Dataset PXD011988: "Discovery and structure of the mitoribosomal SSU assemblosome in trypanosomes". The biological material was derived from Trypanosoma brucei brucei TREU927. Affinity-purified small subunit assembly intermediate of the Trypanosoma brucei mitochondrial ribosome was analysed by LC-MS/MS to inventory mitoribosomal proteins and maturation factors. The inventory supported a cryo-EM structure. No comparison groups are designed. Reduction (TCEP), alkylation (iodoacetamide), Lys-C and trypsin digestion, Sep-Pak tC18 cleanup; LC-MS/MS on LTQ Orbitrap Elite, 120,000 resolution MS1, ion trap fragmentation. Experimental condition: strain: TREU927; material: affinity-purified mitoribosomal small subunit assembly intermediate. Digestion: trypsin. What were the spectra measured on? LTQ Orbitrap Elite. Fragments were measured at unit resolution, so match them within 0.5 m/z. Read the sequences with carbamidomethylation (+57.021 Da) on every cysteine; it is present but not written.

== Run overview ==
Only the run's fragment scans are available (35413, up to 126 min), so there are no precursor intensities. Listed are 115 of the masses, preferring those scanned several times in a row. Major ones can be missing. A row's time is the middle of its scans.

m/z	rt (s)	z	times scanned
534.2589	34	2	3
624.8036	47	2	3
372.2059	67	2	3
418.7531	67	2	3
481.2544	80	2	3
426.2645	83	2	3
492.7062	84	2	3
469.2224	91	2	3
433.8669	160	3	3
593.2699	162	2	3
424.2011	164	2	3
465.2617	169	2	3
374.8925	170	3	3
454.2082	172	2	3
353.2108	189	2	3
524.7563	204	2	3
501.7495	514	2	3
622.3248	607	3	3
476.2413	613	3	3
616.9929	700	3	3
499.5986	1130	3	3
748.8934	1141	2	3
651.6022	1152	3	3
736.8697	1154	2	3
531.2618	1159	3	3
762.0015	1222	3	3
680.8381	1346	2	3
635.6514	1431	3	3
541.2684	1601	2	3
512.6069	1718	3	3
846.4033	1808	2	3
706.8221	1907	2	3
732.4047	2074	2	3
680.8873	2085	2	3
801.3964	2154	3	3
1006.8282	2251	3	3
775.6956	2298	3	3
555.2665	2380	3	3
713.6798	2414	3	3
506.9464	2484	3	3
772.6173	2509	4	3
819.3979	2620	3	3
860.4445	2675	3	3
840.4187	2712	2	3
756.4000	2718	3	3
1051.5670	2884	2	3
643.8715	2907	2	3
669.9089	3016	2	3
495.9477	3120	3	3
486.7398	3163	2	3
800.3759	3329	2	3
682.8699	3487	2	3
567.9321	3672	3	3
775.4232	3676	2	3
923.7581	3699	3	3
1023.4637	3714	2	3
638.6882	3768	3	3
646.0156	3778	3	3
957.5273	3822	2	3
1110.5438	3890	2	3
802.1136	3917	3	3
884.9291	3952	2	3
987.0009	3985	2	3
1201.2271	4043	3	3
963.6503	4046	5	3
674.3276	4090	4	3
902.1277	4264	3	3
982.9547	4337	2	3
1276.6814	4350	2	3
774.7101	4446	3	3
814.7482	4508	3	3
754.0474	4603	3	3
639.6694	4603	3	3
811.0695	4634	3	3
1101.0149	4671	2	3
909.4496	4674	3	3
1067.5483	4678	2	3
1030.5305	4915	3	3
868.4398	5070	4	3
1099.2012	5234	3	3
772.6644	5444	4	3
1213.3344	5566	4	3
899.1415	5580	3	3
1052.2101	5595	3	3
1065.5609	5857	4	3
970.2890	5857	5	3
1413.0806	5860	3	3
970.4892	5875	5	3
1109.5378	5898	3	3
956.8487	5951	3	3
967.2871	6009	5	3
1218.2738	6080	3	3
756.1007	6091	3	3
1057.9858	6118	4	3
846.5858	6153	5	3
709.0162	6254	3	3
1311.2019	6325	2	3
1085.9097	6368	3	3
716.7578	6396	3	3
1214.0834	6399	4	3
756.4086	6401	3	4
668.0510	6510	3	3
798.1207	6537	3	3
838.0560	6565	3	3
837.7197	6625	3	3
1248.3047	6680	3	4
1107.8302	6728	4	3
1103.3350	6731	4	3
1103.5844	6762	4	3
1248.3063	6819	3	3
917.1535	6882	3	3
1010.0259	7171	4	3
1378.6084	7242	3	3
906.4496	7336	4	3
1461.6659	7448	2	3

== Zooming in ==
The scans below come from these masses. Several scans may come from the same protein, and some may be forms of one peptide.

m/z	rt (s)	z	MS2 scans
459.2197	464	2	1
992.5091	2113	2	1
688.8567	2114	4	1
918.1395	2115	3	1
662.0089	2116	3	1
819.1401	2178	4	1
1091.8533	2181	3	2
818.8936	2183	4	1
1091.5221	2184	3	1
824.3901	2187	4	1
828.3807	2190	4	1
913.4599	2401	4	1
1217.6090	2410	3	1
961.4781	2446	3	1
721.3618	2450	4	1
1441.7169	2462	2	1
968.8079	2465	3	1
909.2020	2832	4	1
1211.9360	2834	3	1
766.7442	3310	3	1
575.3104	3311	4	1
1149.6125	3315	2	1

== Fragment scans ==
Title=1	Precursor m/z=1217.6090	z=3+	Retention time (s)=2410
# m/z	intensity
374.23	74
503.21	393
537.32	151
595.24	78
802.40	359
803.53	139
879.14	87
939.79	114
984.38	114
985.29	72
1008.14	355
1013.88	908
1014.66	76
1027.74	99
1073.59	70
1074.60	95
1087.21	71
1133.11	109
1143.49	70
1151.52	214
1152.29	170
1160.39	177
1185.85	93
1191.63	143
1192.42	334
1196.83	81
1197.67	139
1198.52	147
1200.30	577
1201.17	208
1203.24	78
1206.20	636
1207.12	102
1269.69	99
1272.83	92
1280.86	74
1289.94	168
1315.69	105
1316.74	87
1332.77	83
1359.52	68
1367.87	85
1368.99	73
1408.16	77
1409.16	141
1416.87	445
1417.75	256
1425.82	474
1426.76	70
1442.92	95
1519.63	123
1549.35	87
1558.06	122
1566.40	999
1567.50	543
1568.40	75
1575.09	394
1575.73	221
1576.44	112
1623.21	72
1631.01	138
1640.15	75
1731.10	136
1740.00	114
Proposed sequence: QQAVADRYSIAEQHSPLPLTTGVDRDALDEAQR
Probability: 0.90
Other contenders: none
From: Uncharacterized protein (30M24.380, Q586P5)
Assignments:
374.23 → y3+
503.21 → y4+
537.32 → y9++
802.40 → y7+
803.53 → y7+ M+1
879.14 → y16++
984.38 → y18++
1013.88 → y27+++
1027.74 → y19++
1073.59 → y9+
1160.39 → y21++
1269.69 → y11-H2O+
1280.86 → b24-H2O++
1289.94 → b24++
1315.69 → b12-NH3+
1332.77 → b12+
1367.87 → b25++
1519.63 → y27++
1575.09 → b29++

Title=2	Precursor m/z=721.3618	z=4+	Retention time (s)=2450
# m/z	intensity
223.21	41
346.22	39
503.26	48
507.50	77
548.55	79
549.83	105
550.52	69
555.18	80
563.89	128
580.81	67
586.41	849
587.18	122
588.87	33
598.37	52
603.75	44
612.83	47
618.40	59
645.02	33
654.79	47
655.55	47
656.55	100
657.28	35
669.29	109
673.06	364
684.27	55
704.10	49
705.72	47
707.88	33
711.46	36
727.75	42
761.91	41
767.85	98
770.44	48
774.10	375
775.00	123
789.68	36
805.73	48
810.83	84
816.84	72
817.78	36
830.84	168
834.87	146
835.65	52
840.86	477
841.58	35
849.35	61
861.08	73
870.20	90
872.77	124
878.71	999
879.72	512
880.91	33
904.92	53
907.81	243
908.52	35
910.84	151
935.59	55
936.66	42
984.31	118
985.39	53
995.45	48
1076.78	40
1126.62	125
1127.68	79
Proposed sequence: YSIAEQHSPLPLTTGVDRDALDEAQR
Probability: 0.99
Other contenders: none
From: Uncharacterized protein (30M24.380, Q586P5)
Assignments:
346.22 → b3-H2O+
503.26 → y4+
563.89 → b10++
586.41 → y16+++
618.40 → y5+
656.55 → y18+++
669.29 → b12++
673.06 → y12++
774.10 → y14++
830.84 → y15++
840.86 → y23+++
870.20 → y16-H2O++
935.59 → y17++
984.31 → y18++
995.45 → b9-H2O+
1076.78 → b20++
1126.62 → b10+
1127.68 → b10+ M+1

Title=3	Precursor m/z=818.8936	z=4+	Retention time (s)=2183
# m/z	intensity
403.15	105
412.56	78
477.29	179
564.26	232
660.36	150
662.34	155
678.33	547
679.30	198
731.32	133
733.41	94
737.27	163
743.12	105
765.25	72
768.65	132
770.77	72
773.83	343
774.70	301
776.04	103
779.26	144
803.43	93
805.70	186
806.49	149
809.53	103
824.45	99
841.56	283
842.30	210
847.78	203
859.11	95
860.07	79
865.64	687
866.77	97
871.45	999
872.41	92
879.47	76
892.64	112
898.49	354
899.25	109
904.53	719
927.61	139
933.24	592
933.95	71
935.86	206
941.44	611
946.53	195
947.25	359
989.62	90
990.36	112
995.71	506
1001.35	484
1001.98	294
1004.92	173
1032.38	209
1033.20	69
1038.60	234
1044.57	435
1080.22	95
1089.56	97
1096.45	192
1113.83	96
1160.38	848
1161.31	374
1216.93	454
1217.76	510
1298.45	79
Proposed sequence: AAEYQVANTVHESESVHPIQQLYNSGGTSR
Probability: 0.99
Other contenders: none
From: Uncharacterized protein (30M24.380, Q586P5)
Assignments:
477.29 → y5+
564.26 → y6+
660.36 → y7-H2O+
662.34 → b6+
678.33 → y7+
679.30 → y7+ M+1
731.32 → b20+++
733.41 → b7+
765.25 → b14++
773.83 → b21+++
776.04 → y21+++
824.45 → y8-NH3+
841.56 → y8+
871.45 → y24+++
904.53 → y25+++
933.24 → b25+++
947.25 → y26+++
1001.35 → y27+++
1032.38 → b19++
1044.57 → y28+++
1096.45 → b20++
1113.83 → y20++
1160.38 → b21++
1216.93 → b22++
1298.45 → b23++

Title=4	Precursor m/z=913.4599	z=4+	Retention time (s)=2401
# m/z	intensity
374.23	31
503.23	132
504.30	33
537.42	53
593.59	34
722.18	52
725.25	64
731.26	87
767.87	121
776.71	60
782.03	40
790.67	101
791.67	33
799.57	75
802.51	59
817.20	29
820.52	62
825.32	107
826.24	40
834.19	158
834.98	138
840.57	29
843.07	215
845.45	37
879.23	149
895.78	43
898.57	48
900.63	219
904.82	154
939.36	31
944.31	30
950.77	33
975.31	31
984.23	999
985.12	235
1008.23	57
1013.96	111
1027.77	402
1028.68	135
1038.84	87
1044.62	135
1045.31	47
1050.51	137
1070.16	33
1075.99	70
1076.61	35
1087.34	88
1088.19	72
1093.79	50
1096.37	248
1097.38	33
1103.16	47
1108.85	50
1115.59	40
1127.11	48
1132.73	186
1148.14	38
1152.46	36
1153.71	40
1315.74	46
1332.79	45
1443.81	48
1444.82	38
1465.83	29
The same neutral mass as scan 1, in a different charge state and at about the same time. Shared peaks include that scan's b12+, y3+, y4+, y7+, y9++, y16++, y18++ and y19++.
Proposed sequence: QQAVADRYSIAEQHSPLPLTTGVDRDALDEAQR
Probability: 0.99
Other contenders: none
From: Uncharacterized protein (30M24.380, Q586P5)
Assignments:
374.23 → y3+
503.23 → y4+
504.30 → y4+ M+1
537.42 → y9++
731.26 → y6+
767.87 → y21-H2O+++
799.57 → b14++
802.51 → y7+
843.07 → b15++
879.23 → y16++
984.23 → y18++
1027.77 → y19++
1050.51 → b29+++
1096.37 → y20++
1115.59 → b10-NH3+
1132.73 → b10+
1332.79 → b12+

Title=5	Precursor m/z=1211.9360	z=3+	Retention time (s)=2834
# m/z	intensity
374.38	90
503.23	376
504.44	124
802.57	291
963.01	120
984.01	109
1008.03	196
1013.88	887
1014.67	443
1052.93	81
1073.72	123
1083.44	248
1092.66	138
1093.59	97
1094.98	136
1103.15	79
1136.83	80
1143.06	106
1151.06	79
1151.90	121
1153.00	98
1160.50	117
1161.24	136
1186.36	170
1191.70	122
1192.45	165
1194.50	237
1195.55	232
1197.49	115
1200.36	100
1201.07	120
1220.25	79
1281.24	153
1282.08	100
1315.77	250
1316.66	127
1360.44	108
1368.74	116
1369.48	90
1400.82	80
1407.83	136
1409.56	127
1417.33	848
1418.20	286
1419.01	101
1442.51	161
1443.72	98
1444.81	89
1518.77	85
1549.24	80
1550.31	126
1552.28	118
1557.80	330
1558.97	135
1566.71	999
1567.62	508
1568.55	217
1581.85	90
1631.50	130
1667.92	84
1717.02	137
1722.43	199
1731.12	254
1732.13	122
Against scan 1, the neutral mass is about 17.02 Da lighter. Recurring here: scan 1's y3+, y4+, y7+, y9+, y18++, y21++ and y27+++. Moved by the same mass, divided by the ion's charge: that scan's b12+ to 1315.77, b24++ to 1281.24, b29++ to 1566.71.
Proposed sequence: (-17.03)-QQAVADRYSIAEQHSPLPLTTGVDRDALDEAQR
Probability: 0.90
Other contenders: none
From: Uncharacterized protein (30M24.380, Q586P5)
Assignments:
374.38 → y3+
503.23 → y4+
802.57 → y7+
984.01 → y18++
1013.88 → y27+++
1073.72 → y9+
1094.98 → b20++
1103.15 → y30-NH3+++
1136.83 → b21-H2O++
1151.06 → y21-H2O++
1160.50 → y21++
1281.24 → b24++
1315.77 → b12+
1360.44 → y25++
1407.83 → b26-H2O++
1566.71 → b29++
1667.92 → b15+

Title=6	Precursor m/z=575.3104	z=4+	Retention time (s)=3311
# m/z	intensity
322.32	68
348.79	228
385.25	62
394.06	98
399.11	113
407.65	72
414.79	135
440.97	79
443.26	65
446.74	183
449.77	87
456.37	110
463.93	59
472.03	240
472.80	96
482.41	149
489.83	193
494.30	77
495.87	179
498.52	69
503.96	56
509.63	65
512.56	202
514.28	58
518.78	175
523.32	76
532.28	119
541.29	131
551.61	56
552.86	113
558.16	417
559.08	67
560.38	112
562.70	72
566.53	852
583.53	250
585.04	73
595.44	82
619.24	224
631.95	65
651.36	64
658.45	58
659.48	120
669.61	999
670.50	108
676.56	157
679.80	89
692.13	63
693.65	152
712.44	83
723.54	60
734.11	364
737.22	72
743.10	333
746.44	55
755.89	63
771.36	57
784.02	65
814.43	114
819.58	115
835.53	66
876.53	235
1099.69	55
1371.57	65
Proposed sequence: DRILNDSFTAENLLITHGLR
Probability: 0.99
Other contenders: none
From: Uncharacterized protein (30M24.380, Q586P5)
Assignments:
348.79 → y6++
385.25 → b3+
446.74 → y12+++
482.41 → y4+
495.87 → y13+++
498.52 → b4+
566.53 → y5-NH3+
583.53 → y5+ or y10++
619.24 → y11++
631.95 → b11++
669.61 → y12++
676.56 → y18+++
734.11 → y13-H2O++
743.10 → y13++
814.43 → b7+

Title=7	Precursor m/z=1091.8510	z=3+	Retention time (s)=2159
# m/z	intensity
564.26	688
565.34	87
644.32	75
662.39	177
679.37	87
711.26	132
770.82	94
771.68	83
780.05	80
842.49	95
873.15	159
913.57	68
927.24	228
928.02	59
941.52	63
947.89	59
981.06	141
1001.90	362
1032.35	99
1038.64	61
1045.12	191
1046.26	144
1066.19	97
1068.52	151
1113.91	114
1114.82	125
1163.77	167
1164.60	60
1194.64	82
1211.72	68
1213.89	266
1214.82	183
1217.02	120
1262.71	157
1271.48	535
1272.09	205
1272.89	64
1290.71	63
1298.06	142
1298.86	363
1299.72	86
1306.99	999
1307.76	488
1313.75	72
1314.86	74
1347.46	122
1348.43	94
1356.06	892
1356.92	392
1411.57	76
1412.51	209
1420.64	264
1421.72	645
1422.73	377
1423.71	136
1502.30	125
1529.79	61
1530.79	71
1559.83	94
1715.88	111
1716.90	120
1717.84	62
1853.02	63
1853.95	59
Against scan 3, the neutral mass is about 0.99 Da heavier. Recurring here: that scan's b6+, b19++, b22++, y6+ and y20++.
Proposed sequence: AAEYQVANTVHESESVHPIQQLYN(+0.98)SGGTSR
Probability: 0.95
Other contenders: none
From: Uncharacterized protein (30M24.380, Q586P5)
Assignments:
564.26 → y6+
565.34 → y6+ M+1
644.32 → b6-H2O+
662.39 → b6+
679.37 → y7+
780.05 → y14++
842.49 → y8+
873.15 → y16++
927.24 → b17++
981.06 → y18++
1001.90 → y27+++
1032.35 → b19++
1068.52 → y29+++
1113.91 → y20++
1163.77 → y21++
1194.64 → y11-NH3+
1211.72 → y11+
1213.89 → y22++
1217.02 → b22++
1271.48 → y23++
1306.99 → y24++
1313.75 → b12+
1314.86 → b12+ M+1
1356.06 → y25++ or b24++
1420.64 → y26++
1421.72 → y13+
1422.73 → y13+ M+1
1529.79 → b14+
1530.79 → b14+ M+1
1715.88 → b16+
1716.90 → b16+ M+1
1853.02 → b17+
1853.95 → b17+ M+1

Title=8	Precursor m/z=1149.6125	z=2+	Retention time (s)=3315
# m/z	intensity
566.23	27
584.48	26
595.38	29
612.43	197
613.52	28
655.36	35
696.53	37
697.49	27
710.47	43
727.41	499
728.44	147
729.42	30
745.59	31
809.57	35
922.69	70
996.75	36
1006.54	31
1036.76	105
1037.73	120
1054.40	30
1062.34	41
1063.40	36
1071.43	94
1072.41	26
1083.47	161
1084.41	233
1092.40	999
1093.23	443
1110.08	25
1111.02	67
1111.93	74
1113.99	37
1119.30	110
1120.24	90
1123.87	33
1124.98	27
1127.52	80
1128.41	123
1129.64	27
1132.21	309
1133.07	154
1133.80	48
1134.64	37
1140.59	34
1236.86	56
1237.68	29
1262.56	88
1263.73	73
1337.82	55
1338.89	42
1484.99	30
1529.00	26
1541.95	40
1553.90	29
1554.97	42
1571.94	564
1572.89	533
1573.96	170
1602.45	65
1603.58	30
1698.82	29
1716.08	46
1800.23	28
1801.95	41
Proposed sequence: DRILNDSFTAENLLITHGLR
Probability: 0.99
Other contenders: none
From: Uncharacterized protein (30M24.380, Q586P5)
Assignments:
584.48 → a5+
595.38 → b5-NH3+
612.43 → b5+
613.52 → b5+ M+1
696.53 → y6+
710.47 → b6-NH3+
727.41 → b6+
728.44 → b6+ M+1
809.57 → y7+
922.69 → y8+
1036.76 → y9+
1083.47 → y19-H2O++
1092.40 → y19++
1133.80 → b10+
1134.64 → b10+ M+1
1236.86 → y11+
1237.68 → y11+ M+1
1262.56 → b11+
1263.73 → b11+ M+1
1337.82 → y12+
1338.89 → y12+ M+1
1484.99 → y13+
1553.90 → y14-H2O+
1554.97 → y14-NH3+
1571.94 → y14+
1572.89 → y14+ M+1
1698.82 → b15-NH3+
1716.08 → b15+

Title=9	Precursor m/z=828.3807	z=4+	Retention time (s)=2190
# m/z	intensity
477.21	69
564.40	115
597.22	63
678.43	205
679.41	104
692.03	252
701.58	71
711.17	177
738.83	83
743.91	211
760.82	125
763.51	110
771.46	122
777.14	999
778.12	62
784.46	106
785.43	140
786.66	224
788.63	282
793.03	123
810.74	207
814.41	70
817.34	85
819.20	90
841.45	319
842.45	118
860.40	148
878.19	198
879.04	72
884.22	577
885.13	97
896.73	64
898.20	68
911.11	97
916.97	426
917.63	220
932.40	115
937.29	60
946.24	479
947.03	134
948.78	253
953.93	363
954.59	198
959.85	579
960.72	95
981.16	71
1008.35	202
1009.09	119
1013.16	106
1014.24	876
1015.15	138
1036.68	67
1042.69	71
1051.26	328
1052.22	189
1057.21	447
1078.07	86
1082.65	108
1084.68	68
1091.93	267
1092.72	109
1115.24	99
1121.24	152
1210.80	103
Against scan 3, this peptide measures about 37.95 Da heavier. Shared peaks include scan 3's y5+, y6+, y7+ and y8+. Shifted by that mass, divided by the ion's charge: scan 3's b14++ to 784.46, b19++ to 1051.26, b20++ to 1115.24, b21+++ to 786.66, y21+++ to 788.63.
Proposed sequence: AAEYQVANTVHESESVHPIQQLYNSGGTSR with a calcium ion in place of two protons (+37.947 Da); the site is not settled
Probability: 0.90
Other contenders: none
From: Uncharacterized protein (30M24.380, Q586P5)
Assignments:
477.21 → y5+
564.40 → y6+
678.43 → y7+
679.41 → y7+ M+1
711.17 → y13++ or b13-H2O++
784.46 → b14++
786.66 → b21+++
788.63 → y21+++
841.45 → y8+
842.45 → y8+ M+1
860.40 → y23+++
884.22 → y24+++
946.24 → b17++
954.59 → y9+
959.85 → y26+++
1014.24 → y27+++
1051.26 → b19++
1057.21 → y28+++
1082.65 → y10+
1115.24 → b20++
1210.80 → y11+

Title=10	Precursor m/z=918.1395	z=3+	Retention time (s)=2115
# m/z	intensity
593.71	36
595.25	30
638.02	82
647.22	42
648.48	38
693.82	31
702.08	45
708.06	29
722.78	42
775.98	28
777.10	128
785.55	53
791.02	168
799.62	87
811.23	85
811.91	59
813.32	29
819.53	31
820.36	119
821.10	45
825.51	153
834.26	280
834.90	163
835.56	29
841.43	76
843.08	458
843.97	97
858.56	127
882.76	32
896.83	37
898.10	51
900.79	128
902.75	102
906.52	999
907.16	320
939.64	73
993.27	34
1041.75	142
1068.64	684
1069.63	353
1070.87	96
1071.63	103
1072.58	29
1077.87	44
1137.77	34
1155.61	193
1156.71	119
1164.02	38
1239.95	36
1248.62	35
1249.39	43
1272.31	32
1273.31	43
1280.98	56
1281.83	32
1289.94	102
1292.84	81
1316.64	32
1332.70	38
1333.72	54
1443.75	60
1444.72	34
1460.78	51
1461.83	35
Compared with scan 4, the neutral mass is about 898.41 Da lighter. The peaks in common include scan 4's b12+, b14++ and b15++.
Proposed sequence: QQAVADRYSIAEQHSPLPLTTGVDR
Probability: 0.90
Other contenders: none
From: Uncharacterized protein (30M24.380, Q586P5)
Assignments:
638.02 → y12-H2O++
648.48 → y6+
799.62 → b14++
811.23 → y15++
843.08 → b15++
858.56 → y8+
1068.64 → y10+
1069.63 → y10+ M+1
1137.77 → y11-H2O+
1155.61 → y11+
1156.71 → y11+ M+1
1248.62 → y23++
1289.94 → b24++
1292.84 → y12+
1332.70 → b12+
1460.78 → b13+
1461.83 → b13+ M+1

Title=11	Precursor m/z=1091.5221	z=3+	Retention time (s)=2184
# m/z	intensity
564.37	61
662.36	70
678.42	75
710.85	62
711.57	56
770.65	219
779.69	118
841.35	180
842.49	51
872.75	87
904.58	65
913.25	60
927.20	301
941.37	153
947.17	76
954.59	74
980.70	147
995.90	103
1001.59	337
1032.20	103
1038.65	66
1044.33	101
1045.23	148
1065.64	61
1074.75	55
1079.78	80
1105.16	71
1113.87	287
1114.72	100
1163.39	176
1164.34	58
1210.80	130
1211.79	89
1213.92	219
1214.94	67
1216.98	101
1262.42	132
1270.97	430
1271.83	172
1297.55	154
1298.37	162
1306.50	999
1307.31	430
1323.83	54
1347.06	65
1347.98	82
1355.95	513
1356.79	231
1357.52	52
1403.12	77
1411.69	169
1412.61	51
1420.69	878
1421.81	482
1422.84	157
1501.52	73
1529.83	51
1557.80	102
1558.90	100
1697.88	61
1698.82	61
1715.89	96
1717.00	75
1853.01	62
Same neutral mass as scan 3, at another charge and at about the same time. Shared peaks include scan 3's b22++, b23++, y6+, y7+, y8+, y20++, y27+++ and y28+++.
Proposed sequence: AAEYQVANTVHESESVHPIQQLYNSGGTSR
Probability: 0.99
Other contenders: none
From: Uncharacterized protein (30M24.380, Q586P5)
Assignments:
564.37 → y6+
678.42 → y7+
710.85 → y13++
779.69 → y14++
841.35 → y8+
842.49 → y8+ M+1
872.75 → y16++
927.20 → b17++
954.59 → y9+
980.70 → y18++
1001.59 → y27+++
1032.20 → b19++
1044.33 → y28+++
1045.23 → y19++
1113.87 → y20++
1163.39 → y21++
1210.80 → y11+
1211.79 → y11+ M+1
1213.92 → y22++
1216.98 → b22++
1270.97 → y23++
1298.37 → b23++
1306.50 → y24++
1323.83 → y12+
1355.95 → y25++
1420.69 → y13+
1421.81 → y13+ M+1
1529.83 → b14+
1557.80 → y14+
1558.90 → y14+ M+1
1697.88 → b16-H2O+
1698.82 → b16-H2O+ M+1
1715.89 → b16+
1717.00 → b16+ M+1
1853.01 → b17+

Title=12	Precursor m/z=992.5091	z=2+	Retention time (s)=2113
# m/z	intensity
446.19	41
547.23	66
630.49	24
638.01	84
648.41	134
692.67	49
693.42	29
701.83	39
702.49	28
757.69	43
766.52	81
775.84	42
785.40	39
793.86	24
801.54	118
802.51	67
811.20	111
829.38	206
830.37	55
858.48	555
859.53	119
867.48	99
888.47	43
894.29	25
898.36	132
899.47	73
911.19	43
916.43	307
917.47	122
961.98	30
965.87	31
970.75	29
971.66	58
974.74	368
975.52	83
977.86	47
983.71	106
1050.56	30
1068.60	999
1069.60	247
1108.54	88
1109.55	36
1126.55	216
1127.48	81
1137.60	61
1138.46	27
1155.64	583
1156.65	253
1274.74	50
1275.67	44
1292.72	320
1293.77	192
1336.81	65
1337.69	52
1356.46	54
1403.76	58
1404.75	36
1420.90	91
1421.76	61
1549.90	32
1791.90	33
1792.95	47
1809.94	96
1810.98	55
Compared with scan 10, this peptide measures about 768.39 Da lighter. Recurring here: scan 10's y6+, y8+, y10+, y11+, y12+ and y15++.
Proposed sequence: YSIAEQHSPLPLTTGVDR
Probability: 0.99
Other contenders: none
From: Uncharacterized protein (30M24.380, Q586P5)
Assignments:
446.19 → y4+
638.01 → y12-H2O++
648.41 → y6+
766.52 → y14-H2O++
801.54 → a7+
811.20 → y15++
829.38 → b7+
830.37 → b7+ M+1
858.48 → y8+
859.53 → y8+ M+1
867.48 → y16++
888.47 → a8+
898.36 → b8-H2O+
911.19 → y17++
916.43 → b8+
917.47 → b8+ M+1
971.66 → y9+
983.71 → p-H2O++
1050.56 → y10-H2O+
1068.60 → y10+
1069.60 → y10+ M+1
1108.54 → b10-H2O+
1126.55 → b10+
1127.48 → b10+ M+1
1137.60 → y11-H2O+
1138.46 → y11-H2O+ M+1
1155.64 → y11+
1156.65 → y11+ M+1
1274.74 → y12-H2O+
1292.72 → y12+
1293.77 → y12+ M+1
1336.81 → b12+
1337.69 → b12+ M+1
1403.76 → y13-NH3+
1404.75 → y13-NH3+ M+1
1420.90 → y13+
1421.76 → y13+ M+1
1549.90 → y14+
1791.90 → b17-H2O+
1792.95 → b17-NH3+
1809.94 → b17+
1810.98 → b17+ M+1

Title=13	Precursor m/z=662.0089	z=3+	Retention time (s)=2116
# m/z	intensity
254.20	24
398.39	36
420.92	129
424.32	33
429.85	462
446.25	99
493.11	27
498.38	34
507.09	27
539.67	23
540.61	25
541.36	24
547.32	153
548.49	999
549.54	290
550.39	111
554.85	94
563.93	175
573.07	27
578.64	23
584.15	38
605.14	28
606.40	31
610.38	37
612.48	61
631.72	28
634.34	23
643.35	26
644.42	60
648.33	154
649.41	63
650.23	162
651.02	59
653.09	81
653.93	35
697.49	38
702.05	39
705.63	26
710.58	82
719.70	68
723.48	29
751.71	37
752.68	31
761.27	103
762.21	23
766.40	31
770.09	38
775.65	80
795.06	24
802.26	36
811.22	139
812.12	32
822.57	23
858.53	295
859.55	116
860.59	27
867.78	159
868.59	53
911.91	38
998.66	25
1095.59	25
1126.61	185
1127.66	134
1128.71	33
Same neutral mass as scan 12, in a different charge state and at about the same time. Shared peaks include scan 12's b10+, y4+, y6+, y8+, y15++ and y16++.
Proposed sequence: YSIAEQHSPLPLTTGVDR
Probability: 0.99
Other contenders: none
From: Uncharacterized protein (30M24.380, Q586P5)
Assignments:
429.85 → y8++
446.25 → y4+
547.32 → y5+
554.85 → b10-H2O++
563.93 → b10++
612.48 → b11++
648.33 → y6+
649.41 → y6+ M+1
770.09 → b14++
775.65 → y14++
811.22 → y15++
858.53 → y8+
859.55 → y8+ M+1
867.78 → y16++
1126.61 → b10+
1127.66 → b10+ M+1

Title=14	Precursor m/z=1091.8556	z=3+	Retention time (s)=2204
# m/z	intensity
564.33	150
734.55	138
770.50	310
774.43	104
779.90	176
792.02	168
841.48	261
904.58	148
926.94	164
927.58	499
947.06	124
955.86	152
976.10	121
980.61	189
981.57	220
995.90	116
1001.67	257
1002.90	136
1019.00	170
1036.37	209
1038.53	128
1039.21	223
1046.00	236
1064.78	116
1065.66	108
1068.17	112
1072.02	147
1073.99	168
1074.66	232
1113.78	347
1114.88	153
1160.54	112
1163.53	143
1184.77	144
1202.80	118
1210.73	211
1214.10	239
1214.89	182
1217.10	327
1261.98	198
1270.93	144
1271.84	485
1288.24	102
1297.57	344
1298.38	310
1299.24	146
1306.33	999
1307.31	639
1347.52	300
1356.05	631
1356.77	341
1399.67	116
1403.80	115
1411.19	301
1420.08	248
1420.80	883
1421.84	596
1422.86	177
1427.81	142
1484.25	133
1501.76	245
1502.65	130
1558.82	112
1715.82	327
Proposed sequence: AAEYQVANTVHESESVHPIQ(+0.98)QLYNSGGTSR
Probability: 0.45
Other contenders: AAEYQVANTVHESESVHPIQQ(+0.98)LYNSGGTSR, probability 0.20
Localization is not certain.
From: Uncharacterized protein (30M24.380, Q586P5), if the peptide is right
Assignments (first sequence):
564.33 → y6+
774.43 → b21+++
841.48 → y8+
904.58 → y25+++ or b24+++
926.94 → b17++
1001.67 → y27+++
1160.54 → b21++
1163.53 → y21++
1184.77 → b11+
1214.10 → y22++
1217.10 → b22++
1356.05 → b24++ or y25++
1403.80 → y13-H2O+
1427.81 → b26++
1501.76 → y27++ or a14+
1558.82 → y14+
1715.82 → b16+

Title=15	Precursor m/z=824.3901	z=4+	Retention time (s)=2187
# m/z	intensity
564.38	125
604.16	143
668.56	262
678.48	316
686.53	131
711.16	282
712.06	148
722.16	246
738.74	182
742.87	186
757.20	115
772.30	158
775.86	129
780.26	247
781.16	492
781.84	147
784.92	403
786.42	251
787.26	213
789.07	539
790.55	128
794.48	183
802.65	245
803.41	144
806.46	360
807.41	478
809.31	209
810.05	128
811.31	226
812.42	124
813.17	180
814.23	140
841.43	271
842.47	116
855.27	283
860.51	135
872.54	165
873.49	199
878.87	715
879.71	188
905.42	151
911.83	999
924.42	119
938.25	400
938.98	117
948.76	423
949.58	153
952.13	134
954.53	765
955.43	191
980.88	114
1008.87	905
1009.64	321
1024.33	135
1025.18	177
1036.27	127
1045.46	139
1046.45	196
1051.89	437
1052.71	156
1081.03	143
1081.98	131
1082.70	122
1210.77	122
Proposed sequence: no reliable match

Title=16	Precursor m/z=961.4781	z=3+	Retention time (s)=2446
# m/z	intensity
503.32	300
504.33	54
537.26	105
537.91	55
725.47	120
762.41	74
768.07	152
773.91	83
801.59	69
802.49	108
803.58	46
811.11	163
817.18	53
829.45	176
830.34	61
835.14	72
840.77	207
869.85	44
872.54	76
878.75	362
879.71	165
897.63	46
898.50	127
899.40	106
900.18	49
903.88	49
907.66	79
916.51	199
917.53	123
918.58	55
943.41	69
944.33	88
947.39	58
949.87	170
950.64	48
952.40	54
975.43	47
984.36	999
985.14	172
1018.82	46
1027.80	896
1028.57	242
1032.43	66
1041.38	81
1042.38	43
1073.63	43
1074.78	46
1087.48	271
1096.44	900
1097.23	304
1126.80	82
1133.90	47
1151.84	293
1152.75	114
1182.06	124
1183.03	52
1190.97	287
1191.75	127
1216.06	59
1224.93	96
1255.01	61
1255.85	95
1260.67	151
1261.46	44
Same neutral mass as scan 2, in a different charge state and at about the same time. Recurring here: scan 2's b10+, y4+, y18++ and y23+++.
Proposed sequence: YSIAEQHSPLPLTTGVDRDALDEAQR
Probability: 0.90
Other contenders: none
From: Uncharacterized protein (30M24.380, Q586P5)
Assignments:
503.32 → y4+
504.33 → y4+ M+1
537.26 → y9++
773.91 → y14++ or y21+++
802.49 → y7+
803.58 → y7+ M+1
829.45 → b7+
830.34 → b7+ M+1
840.77 → y23+++
898.50 → b8-H2O+
916.51 → b8+
984.36 → y18++
1027.80 → y19++
1041.38 → b19++
1073.63 → y9+
1096.44 → y20++
1126.80 → b10+
1190.97 → b22++
1224.93 → y22++

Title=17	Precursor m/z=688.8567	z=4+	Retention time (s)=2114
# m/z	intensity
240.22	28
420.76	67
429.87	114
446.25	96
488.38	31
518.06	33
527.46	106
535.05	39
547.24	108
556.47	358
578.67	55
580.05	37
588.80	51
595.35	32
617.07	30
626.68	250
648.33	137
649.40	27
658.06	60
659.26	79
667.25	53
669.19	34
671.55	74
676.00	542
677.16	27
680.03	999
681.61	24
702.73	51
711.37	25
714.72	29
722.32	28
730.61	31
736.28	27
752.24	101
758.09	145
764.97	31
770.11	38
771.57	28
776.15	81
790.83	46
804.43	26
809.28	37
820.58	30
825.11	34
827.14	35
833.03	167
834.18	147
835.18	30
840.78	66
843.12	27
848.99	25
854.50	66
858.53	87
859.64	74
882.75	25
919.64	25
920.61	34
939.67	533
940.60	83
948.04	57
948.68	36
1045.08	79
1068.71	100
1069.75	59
Same neutral mass as scan 10, in a different charge state and at about the same time. Recurring here: that scan's y6+, y8+ and y10+.
Proposed sequence: QQAVADRYSIAEQHSPLPLTTGVDR
Probability: 0.99
Other contenders: none
From: Uncharacterized protein (30M24.380, Q586P5)
Assignments:
429.87 → y8++
446.25 → y4+
547.24 → y5+
648.33 → y6+
649.40 → y6+ M+1
833.03 → y23+++
858.53 → y8+
948.04 → b17++
1068.71 → y10+
1069.75 → y10+ M+1

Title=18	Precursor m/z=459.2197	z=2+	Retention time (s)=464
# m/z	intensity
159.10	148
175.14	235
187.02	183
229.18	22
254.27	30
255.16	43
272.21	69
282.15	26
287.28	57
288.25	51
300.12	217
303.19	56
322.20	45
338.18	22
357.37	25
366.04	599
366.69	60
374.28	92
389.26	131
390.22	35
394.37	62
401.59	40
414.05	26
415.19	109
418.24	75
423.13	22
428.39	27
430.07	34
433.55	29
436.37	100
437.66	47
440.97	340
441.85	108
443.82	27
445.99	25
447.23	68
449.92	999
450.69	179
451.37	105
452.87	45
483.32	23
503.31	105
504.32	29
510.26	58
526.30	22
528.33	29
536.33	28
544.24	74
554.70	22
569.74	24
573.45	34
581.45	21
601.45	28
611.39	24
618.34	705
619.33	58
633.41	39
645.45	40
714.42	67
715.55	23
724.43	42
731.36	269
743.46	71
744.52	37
Relative to scan 4, the neutral mass is about 2733.39 Da lighter. The peaks in common include scan 4's y3+, y4+ and y6+.
Proposed sequence: DALDEAQR
Probability: 0.99
Other contenders: none
From: Uncharacterized protein (30M24.380, Q586P5)
Assignments:
159.10 → a2+
175.14 → y1+
187.02 → b2+
272.21 → a3+
282.15 → b3-H2O+
300.12 → b3+
303.19 → y2+
366.04 → y6++
374.28 → y3+
415.19 → b4+
449.92 → p-H2O++
503.31 → y4+
504.32 → y4+ M+1
526.30 → b5-H2O+
544.24 → b5+
618.34 → y5+
619.33 → y5+ M+1
731.36 → y6+
743.46 → b7+
744.52 → b7+ M+1

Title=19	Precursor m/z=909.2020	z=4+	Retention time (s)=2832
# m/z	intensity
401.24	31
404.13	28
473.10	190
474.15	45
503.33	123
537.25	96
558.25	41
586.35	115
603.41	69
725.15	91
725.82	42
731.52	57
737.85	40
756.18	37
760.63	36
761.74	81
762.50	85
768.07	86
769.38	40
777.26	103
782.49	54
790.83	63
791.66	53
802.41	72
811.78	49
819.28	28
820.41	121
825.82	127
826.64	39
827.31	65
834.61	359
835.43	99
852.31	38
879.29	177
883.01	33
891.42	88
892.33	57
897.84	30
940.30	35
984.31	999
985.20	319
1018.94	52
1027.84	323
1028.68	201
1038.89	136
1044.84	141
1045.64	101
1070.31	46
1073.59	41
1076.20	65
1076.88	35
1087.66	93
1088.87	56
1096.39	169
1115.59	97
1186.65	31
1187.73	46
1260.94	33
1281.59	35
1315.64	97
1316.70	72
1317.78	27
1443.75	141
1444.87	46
Same neutral mass as scan 5, at another charge and at about the same time. The peaks in common include that scan's b12+, y4+, y7+, y9+ and y18++.
Proposed sequence: (-17.03)-QQAVADRYSIAEQHSPLPLTTGVDRDALDEAQR
Probability: 0.90
Other contenders: none
From: Uncharacterized protein (30M24.380, Q586P5)
Assignments:
503.33 → y4+
537.25 → y9++
731.52 → y6+
802.41 → y7+
834.61 → b15++
879.29 → y16++
883.01 → b16++
984.31 → y18++
1027.84 → y19++
1044.84 → b19++ or b29+++
1073.59 → y9+
1096.39 → y20++
1115.59 → b10+
1186.65 → b11+
1315.64 → b12+
1443.75 → b13+
1444.87 → b13+ M+1

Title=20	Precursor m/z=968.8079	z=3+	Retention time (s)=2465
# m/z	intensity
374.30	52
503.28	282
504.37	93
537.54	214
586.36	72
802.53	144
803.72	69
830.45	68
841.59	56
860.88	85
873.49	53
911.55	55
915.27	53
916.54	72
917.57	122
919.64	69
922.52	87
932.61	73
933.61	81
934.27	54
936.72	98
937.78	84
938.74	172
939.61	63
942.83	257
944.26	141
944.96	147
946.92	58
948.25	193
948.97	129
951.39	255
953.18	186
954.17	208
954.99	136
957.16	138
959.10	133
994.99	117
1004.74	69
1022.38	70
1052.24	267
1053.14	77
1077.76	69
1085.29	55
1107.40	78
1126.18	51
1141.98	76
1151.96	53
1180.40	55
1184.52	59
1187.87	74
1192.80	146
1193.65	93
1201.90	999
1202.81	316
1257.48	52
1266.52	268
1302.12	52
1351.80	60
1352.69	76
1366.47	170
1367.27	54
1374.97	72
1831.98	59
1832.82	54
Proposed sequence: YSIAEQHSPLPLTTGVDRDALDEAQR, carrying a sodium ion in place of a proton (+21.982 Da) at an undetermined site
Probability: 0.40
Other contenders: none
From: Uncharacterized protein (30M24.380, Q586P5), if the peptide is right
Assignments:
374.30 → y3+
503.28 → y4+
504.37 → y4+ M+1
537.54 → y9++
802.53 → y7+
803.72 → y7+ M+1
841.59 → y15++
917.57 → y8+
946.92 → y17++
994.99 → y18++ or b18++
1052.24 → b19++
1107.40 → y20++
1192.80 → b22-H2O++
1201.90 → b22++
1266.52 → b23++
1831.98 → b17+
1832.82 → b17+ M+1

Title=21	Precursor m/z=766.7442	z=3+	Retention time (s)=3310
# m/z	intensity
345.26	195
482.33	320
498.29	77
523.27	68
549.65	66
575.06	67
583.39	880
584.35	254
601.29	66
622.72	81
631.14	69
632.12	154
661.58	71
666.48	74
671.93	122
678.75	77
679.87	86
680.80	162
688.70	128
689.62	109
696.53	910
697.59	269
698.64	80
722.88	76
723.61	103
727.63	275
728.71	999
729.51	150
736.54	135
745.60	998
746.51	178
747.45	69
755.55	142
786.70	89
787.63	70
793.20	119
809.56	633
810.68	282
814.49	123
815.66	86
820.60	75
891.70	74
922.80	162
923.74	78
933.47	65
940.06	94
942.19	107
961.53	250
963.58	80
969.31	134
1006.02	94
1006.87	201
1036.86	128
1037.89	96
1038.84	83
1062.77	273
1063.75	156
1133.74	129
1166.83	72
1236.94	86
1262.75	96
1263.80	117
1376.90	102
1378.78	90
Same neutral mass as scan 8, in a different charge state and at about the same time. The peaks in common include scan 8's b6+, b10+, b11+, y6+, y7+, y8+, y9+ and y11+.
Proposed sequence: DRILNDSFTAENLLITHGLR
Probability: 0.99
Other contenders: none
From: Uncharacterized protein (30M24.380, Q586P5)
Assignments:
345.26 → y3+
482.33 → y4+
498.29 → b4+
583.39 → y5+
584.35 → y5+ M+1
601.29 → y16+++
632.12 → b11++
696.53 → y6+
697.59 → y6+ M+1
727.63 → b6+
728.71 → y19+++
736.54 → b13-H2O++
745.60 → b13++
786.70 → y14++
793.20 → b14-H2O++
809.56 → y7+
810.68 → y7+ M+1
814.49 → b7+
922.80 → y8+
923.74 → y8+ M+1
961.53 → b8+
1036.86 → y9+
1037.89 → y9+ M+1
1062.77 → b19++ or b9+
1133.74 → b10+
1236.94 → y11+
1262.75 → b11+
1376.90 → b12+

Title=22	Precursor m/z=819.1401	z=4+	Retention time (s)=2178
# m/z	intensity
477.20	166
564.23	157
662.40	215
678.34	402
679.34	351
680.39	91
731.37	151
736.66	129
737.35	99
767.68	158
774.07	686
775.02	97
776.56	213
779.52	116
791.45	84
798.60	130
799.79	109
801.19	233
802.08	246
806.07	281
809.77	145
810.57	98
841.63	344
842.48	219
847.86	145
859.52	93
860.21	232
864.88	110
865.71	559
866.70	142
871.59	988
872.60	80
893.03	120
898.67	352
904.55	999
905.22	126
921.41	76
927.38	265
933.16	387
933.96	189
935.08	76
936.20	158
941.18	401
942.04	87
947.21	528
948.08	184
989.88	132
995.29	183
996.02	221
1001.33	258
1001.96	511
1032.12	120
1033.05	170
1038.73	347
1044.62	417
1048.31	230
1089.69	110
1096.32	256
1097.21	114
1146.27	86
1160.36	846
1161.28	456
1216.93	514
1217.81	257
Same neutral mass as scan 7, at another charge and at about the same time. A modification may sit on another residue here, which would move the fragments between the two sites. Recurring here: scan 7's b6+, b22++ and y6+.
Proposed sequence: AAEYQVAN(+0.98)TVHESESVHPIQQLYNSGGTSR
Probability: 0.70
Other contenders: AAEYQ(+0.98)VANTVHESESVHPIQQLYNSGGTSR, probability 0.10
Localization is not certain.
From: Uncharacterized protein (30M24.380, Q586P5), if the peptide is right
Assignments (first sequence):
477.20 → y5+
564.23 → y6+
662.40 → b6+
678.34 → y7+
774.07 → b21+++
779.52 → y14++
809.77 → b15++ or y22+++
841.63 → y8+
842.48 → y8+ M+1
871.59 → y24+++
904.55 → y25+++ or b24+++
921.41 → a9+
933.16 → b25+++
947.21 → y26+++
1048.31 → b10+
1160.36 → b21++
1216.93 → b22++

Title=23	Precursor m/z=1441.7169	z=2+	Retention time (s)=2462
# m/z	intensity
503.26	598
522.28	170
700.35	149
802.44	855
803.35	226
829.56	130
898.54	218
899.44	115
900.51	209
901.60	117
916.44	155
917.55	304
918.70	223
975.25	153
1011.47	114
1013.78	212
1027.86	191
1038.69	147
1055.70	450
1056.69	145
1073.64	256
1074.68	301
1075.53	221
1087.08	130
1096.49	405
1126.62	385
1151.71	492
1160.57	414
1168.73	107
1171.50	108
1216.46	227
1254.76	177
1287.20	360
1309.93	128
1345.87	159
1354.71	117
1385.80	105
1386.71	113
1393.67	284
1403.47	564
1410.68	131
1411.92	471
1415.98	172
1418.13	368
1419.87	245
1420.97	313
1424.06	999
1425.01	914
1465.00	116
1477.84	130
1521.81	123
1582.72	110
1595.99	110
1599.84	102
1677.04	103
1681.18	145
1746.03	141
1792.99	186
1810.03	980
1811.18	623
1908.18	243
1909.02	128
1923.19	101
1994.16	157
The same neutral mass as scan 16, at another charge and at about the same time. Shared peaks include that scan's b7+, b8+, b10+, y4+, y7+, y9+, y19++ and y20++.
Proposed sequence: YSIAEQHSPLPLTTGVDRDALDEAQR
Probability: 0.99
Other contenders: none
From: Uncharacterized protein (30M24.380, Q586P5)
Assignments:
503.26 → y4+
802.44 → y7+
803.35 → y7+ M+1
829.56 → b7+
898.54 → b8-H2O+
900.51 → y8-NH3+
901.60 → y8-NH3+ M+1
916.44 → b8+
917.55 → y8+
918.70 → y8+ M+1
1027.86 → y19++
1073.64 → y9+
1096.49 → y20++
1126.62 → b10+
1160.57 → y21++
1171.50 → y10-NH3+
1354.71 → b25++
1419.87 → b13-H2O+
1521.81 → b14-NH3+
1595.99 → b15+
1677.04 → b16-H2O+
1792.99 → b17-NH3+
1810.03 → b17+
1811.18 → b17+ M+1

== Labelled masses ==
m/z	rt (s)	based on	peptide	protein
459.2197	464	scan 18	DALDEAQR	30M24.380
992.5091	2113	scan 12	YSIAEQHSPLPLTTGVDR	30M24.380
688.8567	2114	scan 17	QQAVADRYSIAEQHSPLPLTTGVDR	30M24.380
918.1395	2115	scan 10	QQAVADRYSIAEQHSPLPLTTGVDR	30M24.380
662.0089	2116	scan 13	YSIAEQHSPLPLTTGVDR	30M24.380
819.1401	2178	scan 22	AAEYQVAN(+0.98)TVHESESVHPIQQLYNSGGTSR (uncertain)	30M24.380, if the peptide is right
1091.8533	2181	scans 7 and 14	AAEYQVANTVHESESVHPIQQLYN(+0.98)SGGTSR	30M24.380
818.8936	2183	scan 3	AAEYQVANTVHESESVHPIQQLYNSGGTSR	30M24.380
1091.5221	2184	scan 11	AAEYQVANTVHESESVHPIQQLYNSGGTSR	30M24.380
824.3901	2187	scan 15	unlabelled	-
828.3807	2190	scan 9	AAEYQVANTVHESESVHPIQQLYNSGGTSR with a calcium ion in place of two protons (+37.947 Da) (unlocalised)	30M24.380
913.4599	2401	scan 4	QQAVADRYSIAEQHSPLPLTTGVDRDALDEAQR	30M24.380
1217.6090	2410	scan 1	QQAVADRYSIAEQHSPLPLTTGVDRDALDEAQR	30M24.380
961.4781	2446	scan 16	YSIAEQHSPLPLTTGVDRDALDEAQR	30M24.380
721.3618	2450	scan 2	YSIAEQHSPLPLTTGVDRDALDEAQR	30M24.380
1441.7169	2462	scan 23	YSIAEQHSPLPLTTGVDRDALDEAQR	30M24.380
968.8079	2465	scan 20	YSIAEQHSPLPLTTGVDRDALDEAQR, carrying a sodium ion in place of a proton (+21.982 Da) at an undetermined site (only a guess)	30M24.380, if the peptide is right
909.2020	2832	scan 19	(-17.03)-QQAVADRYSIAEQHSPLPLTTGVDRDALDEAQR	30M24.380
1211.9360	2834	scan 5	(-17.03)-QQAVADRYSIAEQHSPLPLTTGVDRDALDEAQR	30M24.380
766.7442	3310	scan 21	DRILNDSFTAENLLITHGLR	30M24.380
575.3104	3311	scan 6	DRILNDSFTAENLLITHGLR	30M24.380
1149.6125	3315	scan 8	DRILNDSFTAENLLITHGLR	30M24.380

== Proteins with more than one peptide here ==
- Scans 1, 2, 3, 4, 5, 6, 7, 8, 9, 10, 11, 12, 13, 16, 17, 18, 19, 21 and 23: 7 peptides of Uncharacterized protein (30M24.380, Q586P5). These scans cover residues 174-203, 208-240 and 243-262 of its 1181 residues. Scans 14, 20 and 22 may belong here too.